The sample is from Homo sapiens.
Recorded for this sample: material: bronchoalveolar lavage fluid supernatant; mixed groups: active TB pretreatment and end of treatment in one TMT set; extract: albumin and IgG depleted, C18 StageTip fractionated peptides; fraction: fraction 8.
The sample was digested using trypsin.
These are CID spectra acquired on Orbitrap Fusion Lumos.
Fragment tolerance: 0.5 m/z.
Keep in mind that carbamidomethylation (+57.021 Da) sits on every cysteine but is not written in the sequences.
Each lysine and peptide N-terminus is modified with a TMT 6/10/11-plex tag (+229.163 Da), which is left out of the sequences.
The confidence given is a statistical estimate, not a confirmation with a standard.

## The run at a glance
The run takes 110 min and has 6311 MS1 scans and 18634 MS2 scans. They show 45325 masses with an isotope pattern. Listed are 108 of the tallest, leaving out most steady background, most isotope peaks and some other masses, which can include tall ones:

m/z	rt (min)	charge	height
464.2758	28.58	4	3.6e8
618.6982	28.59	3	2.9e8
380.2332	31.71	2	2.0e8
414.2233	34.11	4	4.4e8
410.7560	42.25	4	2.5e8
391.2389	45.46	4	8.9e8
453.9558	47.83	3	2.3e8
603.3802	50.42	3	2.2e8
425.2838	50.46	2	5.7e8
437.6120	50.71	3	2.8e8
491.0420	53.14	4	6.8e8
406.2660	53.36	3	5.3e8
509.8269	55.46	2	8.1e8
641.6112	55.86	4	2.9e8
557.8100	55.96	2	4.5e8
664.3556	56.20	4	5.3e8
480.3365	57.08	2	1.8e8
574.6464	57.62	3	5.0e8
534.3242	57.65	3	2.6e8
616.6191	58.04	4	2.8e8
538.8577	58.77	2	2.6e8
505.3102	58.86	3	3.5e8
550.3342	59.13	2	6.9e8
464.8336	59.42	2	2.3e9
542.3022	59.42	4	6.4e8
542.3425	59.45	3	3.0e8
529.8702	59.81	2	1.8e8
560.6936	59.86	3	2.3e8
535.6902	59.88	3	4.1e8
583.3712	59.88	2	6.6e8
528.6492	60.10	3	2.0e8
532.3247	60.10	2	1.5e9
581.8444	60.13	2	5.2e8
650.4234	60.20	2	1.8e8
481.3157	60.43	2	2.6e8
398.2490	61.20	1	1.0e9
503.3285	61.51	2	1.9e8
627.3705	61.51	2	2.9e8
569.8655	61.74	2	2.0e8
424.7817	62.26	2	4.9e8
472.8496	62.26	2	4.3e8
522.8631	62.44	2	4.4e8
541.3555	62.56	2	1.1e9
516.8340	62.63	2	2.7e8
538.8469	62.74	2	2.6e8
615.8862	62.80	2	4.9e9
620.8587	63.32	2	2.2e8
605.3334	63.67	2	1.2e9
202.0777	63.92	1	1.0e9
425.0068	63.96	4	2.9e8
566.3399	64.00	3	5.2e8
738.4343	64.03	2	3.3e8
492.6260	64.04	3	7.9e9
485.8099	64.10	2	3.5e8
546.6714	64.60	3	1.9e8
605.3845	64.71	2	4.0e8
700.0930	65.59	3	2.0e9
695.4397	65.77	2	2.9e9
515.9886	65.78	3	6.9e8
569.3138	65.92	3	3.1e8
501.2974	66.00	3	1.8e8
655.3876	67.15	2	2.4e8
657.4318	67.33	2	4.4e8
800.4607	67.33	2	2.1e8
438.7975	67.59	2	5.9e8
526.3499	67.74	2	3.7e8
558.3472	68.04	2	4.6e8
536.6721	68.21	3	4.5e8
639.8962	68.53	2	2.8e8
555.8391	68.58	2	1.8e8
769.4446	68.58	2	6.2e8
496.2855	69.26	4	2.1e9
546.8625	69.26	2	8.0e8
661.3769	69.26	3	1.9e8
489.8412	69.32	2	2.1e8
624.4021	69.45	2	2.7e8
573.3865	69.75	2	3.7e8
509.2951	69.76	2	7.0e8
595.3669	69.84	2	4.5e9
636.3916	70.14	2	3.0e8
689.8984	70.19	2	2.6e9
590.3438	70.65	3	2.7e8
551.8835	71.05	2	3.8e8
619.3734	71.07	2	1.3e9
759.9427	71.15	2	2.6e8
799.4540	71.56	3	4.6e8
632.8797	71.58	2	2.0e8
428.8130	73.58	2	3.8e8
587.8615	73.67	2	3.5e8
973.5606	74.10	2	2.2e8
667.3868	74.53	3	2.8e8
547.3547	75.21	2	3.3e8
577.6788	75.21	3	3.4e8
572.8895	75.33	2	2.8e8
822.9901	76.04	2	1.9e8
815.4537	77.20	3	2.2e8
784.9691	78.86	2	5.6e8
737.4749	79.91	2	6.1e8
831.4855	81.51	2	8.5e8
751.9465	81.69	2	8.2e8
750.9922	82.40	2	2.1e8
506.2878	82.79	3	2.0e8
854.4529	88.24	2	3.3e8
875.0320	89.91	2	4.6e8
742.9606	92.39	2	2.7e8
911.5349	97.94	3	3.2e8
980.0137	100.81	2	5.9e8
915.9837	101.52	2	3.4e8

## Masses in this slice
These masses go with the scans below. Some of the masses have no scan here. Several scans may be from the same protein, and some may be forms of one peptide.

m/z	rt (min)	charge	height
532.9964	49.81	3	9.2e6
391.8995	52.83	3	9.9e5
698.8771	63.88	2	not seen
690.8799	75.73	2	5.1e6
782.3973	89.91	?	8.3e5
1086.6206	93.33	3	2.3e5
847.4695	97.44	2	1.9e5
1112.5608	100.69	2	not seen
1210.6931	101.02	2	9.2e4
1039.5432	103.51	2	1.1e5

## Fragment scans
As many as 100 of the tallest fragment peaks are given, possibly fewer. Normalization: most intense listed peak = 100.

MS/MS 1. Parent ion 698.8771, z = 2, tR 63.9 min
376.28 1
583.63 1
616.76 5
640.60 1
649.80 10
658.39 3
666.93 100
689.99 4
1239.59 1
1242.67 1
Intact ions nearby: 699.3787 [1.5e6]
Possible identities:
1. NWM[Oxidation]CLAK (0.40)
Annotated peaks: 376.28 y1; 689.99 p-H2O++

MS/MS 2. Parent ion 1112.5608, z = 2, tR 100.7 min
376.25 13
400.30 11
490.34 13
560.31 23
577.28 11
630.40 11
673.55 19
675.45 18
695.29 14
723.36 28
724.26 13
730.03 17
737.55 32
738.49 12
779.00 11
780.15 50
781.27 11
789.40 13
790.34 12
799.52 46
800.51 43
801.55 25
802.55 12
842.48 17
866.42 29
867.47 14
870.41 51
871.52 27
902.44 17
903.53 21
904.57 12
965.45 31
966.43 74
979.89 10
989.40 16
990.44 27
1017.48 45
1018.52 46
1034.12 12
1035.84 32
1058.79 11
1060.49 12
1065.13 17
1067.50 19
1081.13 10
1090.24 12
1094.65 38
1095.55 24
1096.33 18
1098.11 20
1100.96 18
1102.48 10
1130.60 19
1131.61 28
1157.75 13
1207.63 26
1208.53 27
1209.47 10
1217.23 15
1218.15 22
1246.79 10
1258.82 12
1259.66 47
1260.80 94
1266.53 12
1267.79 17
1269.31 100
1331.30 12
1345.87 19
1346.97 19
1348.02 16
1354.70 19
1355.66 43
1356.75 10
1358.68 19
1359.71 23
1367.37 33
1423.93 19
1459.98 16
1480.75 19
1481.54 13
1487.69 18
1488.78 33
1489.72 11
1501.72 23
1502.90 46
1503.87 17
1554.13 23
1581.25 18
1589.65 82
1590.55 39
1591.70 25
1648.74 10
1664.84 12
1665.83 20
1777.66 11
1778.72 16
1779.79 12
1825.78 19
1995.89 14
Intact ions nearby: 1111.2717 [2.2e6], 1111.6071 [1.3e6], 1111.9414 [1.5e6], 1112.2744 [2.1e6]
Possible identities:
1. GICYFFIEVECSNK (0.99)
Annotated peaks: 376.25 y1; 490.34 y2; 577.28 y3; 737.55 y4; 866.42 y5; 965.45 y6; 1094.65 y7; 1207.63 y8; 1354.70 y9; 1501.72 y10; 1664.84 y11; 400.30 b2; 560.31 b3; 723.36 b4; 870.41 b5; 1017.48 b6; 1130.60 b7; 1259.66 b8; 1358.68 b9; 1487.69 b10; 695.29 a4; 842.48 a5; 724.26 b4 iso1; 738.49 y4 iso1; 867.47 y5 iso1; 871.52 b5 iso1; 1095.55 y7 iso1

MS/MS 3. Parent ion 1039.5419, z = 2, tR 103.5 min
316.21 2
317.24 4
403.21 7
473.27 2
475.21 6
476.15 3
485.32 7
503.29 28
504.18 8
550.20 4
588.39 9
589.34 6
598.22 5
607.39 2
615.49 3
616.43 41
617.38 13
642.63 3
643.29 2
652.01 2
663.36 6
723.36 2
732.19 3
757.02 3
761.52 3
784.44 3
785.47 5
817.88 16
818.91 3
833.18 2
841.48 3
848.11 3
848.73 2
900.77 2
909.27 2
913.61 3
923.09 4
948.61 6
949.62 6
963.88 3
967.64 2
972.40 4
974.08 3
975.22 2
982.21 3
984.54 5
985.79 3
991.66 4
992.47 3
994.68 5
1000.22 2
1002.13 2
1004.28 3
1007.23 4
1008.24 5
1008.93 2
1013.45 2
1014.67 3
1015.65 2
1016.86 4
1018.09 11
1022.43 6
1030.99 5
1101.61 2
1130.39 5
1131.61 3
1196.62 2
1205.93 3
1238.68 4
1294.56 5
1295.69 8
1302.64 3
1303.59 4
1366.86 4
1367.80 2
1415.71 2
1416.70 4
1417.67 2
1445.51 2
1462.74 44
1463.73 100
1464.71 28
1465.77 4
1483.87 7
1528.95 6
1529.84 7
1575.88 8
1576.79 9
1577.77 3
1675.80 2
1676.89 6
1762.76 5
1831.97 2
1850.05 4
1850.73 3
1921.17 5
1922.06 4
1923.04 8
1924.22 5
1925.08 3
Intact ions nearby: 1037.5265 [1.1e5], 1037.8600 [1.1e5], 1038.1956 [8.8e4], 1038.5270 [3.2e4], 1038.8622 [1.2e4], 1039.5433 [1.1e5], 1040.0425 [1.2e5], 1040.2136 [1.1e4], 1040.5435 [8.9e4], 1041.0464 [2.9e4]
Possible identities:
1. SWLPAGCETAILFPMR (0.99)
Annotated peaks: 403.21 y3; 550.20 y4; 663.36 y5; 948.61 y8; 1294.56 y11; 1462.74 y13; 1575.88 y14; 317.24 b1; 503.29 b2; 616.43 b3; 784.44 b5; 841.48 b6; 1302.64 b10; 1415.71 b11; 1528.95 b12; 1675.80 b13; 485.32 b2-H2O; 588.39 a3; 504.18 b2 iso1; 617.38 b3 iso1; 1529.84 b12 iso1

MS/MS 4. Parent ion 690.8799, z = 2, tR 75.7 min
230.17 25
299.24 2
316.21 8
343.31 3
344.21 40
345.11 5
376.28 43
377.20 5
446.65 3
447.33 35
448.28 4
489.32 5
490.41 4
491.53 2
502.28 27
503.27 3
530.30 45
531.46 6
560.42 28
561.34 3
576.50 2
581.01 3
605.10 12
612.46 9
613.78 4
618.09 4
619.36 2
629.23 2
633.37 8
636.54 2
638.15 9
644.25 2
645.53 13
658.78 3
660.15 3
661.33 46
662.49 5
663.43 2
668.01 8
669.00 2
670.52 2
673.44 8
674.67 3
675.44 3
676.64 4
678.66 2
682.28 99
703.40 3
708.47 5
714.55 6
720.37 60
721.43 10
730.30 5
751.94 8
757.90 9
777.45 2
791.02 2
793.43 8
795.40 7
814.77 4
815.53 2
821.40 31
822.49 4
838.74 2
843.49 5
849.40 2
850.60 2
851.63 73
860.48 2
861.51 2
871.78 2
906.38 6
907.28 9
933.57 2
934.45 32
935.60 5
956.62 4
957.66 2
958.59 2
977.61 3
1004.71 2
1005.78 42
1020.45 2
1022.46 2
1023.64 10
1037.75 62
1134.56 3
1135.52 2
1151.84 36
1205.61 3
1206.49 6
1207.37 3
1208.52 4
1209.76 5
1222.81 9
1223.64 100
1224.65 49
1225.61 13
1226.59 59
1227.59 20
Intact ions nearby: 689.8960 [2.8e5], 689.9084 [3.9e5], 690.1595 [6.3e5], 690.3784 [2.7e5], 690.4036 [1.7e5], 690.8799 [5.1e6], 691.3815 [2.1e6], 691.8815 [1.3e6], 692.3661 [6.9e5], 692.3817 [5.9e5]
Possible identities:
1. NWMCLAK (0.99)
Annotated peaks: 376.28 y1; 447.33 y2; 560.42 y3; 720.37 y4; 851.63 y5; 1037.75 y6; 344.21 b1; 530.30 b2; 661.33 b3; 821.40 b4; 934.45 b5; 703.40 y4-NH3; 316.21 a1; 502.28 a2; 633.37 a3; 793.43 a4; 682.28 p-H2O++; 377.20 y1 iso1; 448.28 y2 iso1; 531.46 b2 iso1; 561.34 y3 iso1; 662.49 b3 iso1; 721.43 y4 iso1; 822.49 b4 iso1; 935.60 b5 iso1

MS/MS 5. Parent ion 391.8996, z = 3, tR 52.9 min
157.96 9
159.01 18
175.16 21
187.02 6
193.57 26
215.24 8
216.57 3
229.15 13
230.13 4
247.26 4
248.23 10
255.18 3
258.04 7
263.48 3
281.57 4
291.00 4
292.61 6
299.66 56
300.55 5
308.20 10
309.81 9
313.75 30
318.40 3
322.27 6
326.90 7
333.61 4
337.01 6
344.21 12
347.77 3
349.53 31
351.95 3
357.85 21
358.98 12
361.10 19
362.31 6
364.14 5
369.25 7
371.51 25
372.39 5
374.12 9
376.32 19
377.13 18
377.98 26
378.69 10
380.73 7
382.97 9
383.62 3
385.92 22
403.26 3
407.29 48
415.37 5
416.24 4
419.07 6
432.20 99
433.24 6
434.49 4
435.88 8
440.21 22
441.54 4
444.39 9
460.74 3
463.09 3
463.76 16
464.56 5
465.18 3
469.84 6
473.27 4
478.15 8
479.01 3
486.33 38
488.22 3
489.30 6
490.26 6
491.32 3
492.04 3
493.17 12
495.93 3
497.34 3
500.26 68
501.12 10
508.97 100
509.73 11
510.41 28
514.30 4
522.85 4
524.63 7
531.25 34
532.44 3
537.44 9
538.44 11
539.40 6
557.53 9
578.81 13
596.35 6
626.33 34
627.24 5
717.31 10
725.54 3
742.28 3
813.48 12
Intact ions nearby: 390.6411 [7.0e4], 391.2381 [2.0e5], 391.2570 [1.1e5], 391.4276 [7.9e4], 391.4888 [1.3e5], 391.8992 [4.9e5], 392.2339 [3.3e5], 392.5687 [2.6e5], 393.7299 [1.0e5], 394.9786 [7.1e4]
Possible identities:
1. RAWVAWR (0.99)
Annotated peaks: 175.16 y1; 361.10 y2; 432.20 y3; 531.25 y4; 717.31 y5; 193.57 b1++; 229.15 b2++; 813.48 b5; 407.29 b5++; 500.26 b6++; 344.21 y2-NH3; 440.21 b2-NH3; 626.33 b3-NH3; 159.01 immonium W; 433.24 y3 iso1; 532.44 y4 iso1; 627.24 b3-NH3 iso1

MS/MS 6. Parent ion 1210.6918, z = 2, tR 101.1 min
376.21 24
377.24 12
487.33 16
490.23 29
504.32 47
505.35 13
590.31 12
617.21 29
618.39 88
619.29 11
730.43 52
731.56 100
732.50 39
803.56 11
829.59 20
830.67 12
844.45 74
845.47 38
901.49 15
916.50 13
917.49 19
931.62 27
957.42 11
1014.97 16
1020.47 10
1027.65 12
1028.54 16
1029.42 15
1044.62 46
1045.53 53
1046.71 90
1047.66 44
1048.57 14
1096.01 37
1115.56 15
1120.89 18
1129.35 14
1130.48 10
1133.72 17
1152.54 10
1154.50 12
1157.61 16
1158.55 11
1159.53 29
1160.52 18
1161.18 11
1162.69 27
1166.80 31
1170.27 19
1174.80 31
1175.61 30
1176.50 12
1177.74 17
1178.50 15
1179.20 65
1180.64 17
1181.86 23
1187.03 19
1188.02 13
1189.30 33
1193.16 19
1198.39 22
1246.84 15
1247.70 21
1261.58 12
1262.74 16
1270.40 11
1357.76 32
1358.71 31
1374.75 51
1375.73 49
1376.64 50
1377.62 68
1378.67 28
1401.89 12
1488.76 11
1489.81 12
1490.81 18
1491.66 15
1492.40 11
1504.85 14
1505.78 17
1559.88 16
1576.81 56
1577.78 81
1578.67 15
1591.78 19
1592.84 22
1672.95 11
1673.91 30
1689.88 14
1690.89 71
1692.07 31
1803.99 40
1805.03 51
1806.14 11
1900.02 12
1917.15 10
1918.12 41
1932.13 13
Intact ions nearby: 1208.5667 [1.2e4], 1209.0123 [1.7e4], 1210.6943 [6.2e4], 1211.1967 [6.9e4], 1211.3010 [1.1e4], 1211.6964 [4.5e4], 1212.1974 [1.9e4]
Possible identities:
1. FIQLLSDQSDQSVLIQK (0.99)
Annotated peaks: 376.21 y1; 504.32 y2; 730.43 y4; 829.59 y5; 916.50 y6; 1044.62 y7; 1159.53 y8; 1246.84 y9; 1374.75 y10; 1489.81 y11; 1576.81 y12; 1689.88 y13; 377.24 b1; 490.23 b2; 618.39 b3; 731.56 b4; 844.45 b5; 931.62 b6; 1046.71 b7; 1261.58 b9; 1376.64 b10; 1504.85 b11; 1591.78 b12; 1690.89 b13; 1803.99 b14; 1917.15 b15; 487.33 y2-NH3; 1027.65 y7-NH3; 1028.54 b7-H2O; 1157.61 b8-NH3; 1673.91 b13-NH3; 1900.02 b15-NH3; 590.31 a3; 1672.95 b13-H2O or y13-NH3; 505.35 y2 iso1; 619.29 b3 iso1; 732.50 b4 iso1; 830.67 y5 iso1; 845.47 b5 iso1; 1047.66 b7 iso1; 1158.55 b8-NH3 iso1; 1160.52 y8 iso1; 1375.73 y10 iso1; 1592.84 b12 iso1; 1692.07 b13 iso1; 1805.03 b14 iso1

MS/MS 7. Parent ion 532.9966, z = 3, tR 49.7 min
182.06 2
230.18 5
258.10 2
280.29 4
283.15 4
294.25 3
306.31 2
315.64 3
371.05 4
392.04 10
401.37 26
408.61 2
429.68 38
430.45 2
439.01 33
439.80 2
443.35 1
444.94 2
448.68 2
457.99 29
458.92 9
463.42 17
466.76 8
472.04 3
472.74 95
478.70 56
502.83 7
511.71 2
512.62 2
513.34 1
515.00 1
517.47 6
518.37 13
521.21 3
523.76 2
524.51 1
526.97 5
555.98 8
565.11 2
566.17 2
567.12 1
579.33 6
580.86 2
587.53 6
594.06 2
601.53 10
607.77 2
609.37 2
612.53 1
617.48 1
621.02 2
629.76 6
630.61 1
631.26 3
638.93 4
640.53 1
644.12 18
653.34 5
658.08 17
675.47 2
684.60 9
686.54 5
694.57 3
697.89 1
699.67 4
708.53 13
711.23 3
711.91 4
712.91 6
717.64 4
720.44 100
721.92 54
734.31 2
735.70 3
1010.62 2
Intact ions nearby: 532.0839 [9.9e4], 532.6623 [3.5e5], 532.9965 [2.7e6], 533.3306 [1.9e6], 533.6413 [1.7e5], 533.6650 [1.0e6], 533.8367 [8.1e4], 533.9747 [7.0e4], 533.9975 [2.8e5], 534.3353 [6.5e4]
Possible identities:
1. KKPCITY (0.98)
Annotated peaks: 182.06 y1; 283.15 y2; 653.34 y5; 1010.62 y6; 587.53 b1; 294.25 b1++; 601.53 b4++; 401.37 b4+++; 658.08 b5++; 439.01 b5+++; 708.53 b6++; 472.74 b6+++ or b2++

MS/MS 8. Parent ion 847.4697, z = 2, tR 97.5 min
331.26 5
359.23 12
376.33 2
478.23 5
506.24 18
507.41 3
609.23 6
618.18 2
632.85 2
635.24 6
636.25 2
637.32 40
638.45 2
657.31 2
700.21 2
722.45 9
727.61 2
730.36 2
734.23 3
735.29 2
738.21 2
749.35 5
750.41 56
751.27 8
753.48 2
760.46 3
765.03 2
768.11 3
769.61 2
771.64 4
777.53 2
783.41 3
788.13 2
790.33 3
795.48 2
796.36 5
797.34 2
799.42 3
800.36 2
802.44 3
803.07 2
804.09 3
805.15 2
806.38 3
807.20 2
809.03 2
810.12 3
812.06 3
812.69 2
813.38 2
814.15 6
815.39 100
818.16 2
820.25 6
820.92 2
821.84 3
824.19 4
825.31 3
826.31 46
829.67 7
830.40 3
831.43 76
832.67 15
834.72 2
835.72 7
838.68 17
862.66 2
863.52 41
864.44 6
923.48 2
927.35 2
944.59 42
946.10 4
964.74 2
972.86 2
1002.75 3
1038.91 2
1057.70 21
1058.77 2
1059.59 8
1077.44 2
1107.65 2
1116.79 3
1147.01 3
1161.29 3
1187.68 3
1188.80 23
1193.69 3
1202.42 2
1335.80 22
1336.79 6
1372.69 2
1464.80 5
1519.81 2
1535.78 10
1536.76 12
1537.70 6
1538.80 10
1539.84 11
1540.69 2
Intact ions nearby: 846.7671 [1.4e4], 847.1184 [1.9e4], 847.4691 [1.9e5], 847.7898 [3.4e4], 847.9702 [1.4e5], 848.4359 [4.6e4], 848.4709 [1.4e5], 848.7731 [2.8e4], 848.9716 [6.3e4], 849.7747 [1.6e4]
Possible identities:
1. EFMILPVGAANFR (0.99)
Annotated peaks: 635.24 y6; 831.43 y8; 944.59 y9; 1057.70 y10; 1188.80 y11; 1335.80 y12; 359.23 b1; 506.24 b2; 637.32 b3; 750.41 b4; 863.52 b5; 1059.59 b7; 1116.79 b8; 1187.68 b9; 1519.81 b12; 331.26 a1; 478.23 a2; 722.45 a4; 838.68 p-H2O++; 636.25 y6 iso1; 638.45 b3 iso1; 751.27 b4 iso1; 864.44 b5 iso1; 1058.77 y10 iso1; 1336.79 y12 iso1

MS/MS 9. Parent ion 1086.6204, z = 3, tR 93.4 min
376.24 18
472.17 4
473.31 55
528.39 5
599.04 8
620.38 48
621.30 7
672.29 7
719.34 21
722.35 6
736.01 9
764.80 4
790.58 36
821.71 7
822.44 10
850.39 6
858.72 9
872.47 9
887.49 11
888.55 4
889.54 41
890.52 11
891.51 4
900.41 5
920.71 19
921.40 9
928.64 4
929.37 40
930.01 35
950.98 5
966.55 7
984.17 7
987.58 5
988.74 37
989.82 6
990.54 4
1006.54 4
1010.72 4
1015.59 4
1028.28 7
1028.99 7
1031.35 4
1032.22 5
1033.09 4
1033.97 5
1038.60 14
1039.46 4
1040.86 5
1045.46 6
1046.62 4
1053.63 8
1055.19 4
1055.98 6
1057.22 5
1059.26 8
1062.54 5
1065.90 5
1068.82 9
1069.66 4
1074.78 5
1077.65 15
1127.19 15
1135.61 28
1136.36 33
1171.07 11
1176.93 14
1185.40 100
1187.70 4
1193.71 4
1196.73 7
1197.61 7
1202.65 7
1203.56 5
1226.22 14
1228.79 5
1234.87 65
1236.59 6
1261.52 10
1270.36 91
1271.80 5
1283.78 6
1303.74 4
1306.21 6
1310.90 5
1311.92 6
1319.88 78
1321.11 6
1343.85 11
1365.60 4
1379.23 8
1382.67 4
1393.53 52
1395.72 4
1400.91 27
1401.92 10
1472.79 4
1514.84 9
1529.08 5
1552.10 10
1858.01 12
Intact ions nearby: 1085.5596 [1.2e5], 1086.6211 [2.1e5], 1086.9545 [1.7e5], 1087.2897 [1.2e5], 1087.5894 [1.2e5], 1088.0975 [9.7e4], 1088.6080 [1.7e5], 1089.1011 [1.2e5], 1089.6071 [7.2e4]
Possible identities:
1. EGNKPVLFQGNTNPTDVVVAVFPK (0.99)
Annotated peaks: 376.24 y1; 473.31 y2; 620.38 y3; 719.34 y4; 790.58 y5; 889.54 y6; 988.74 y7; 1202.65 y9; 1303.74 y10; 1400.91 y11; 1514.84 y12; 887.49 b4; 1196.73 b7; 599.04 b7++; 1343.85 b8; 822.44 b11++; 872.47 b12++; 1858.01 b13; 929.37 b13++; 1135.61 b17++; 1185.40 b18++; 1234.87 b19++; 1270.36 b20++; 1319.88 b21++; 1393.53 b22++; 966.55 b5-H2O; 920.71 b13-H2O++; 1261.52 b20-H2O++ or b20-NH3++; 621.30 y3 iso1; 888.55 b4 iso1; 890.52 y6 iso1; 989.82 y7 iso1; 1203.56 y9 iso1; 1401.92 y11 iso1

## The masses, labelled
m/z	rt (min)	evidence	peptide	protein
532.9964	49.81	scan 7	KKPCITY	CNDP2
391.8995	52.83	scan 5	RAWVAWR	LYZ
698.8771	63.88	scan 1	NWM[Oxidation]CLAK (only a guess)	LYZ, if the peptide is right
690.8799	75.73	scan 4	NWMCLAK	LYZ
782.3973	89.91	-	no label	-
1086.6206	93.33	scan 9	EGNKPVLFQGNTNPTDVVVAVFPK	NRP1
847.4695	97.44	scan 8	EFMILPVGAANFR	ENO1
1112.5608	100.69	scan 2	GICYFFIEVECSNK	CNDP2
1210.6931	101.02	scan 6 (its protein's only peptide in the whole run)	FIQLLSDQSDQSVLIQK	IPO7 (rests on one peptide)
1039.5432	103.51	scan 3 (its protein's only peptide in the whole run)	SWLPAGCETAILFPMR	PTX3 (rests on one peptide)

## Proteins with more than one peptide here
- Scans 2 and 7: 2 peptides of Cytosolic non-specific dipeptidase (CNDP2, Q96KP4). These scans cover residues 202-208 and 212-225 of its 475 residues.
- Scans 4 and 5: 2 peptides of Lysozyme C (LYZ, P61626). These scans cover residues 45-51 and 125-131 of its 148 residues. Scan 1 may belong here too.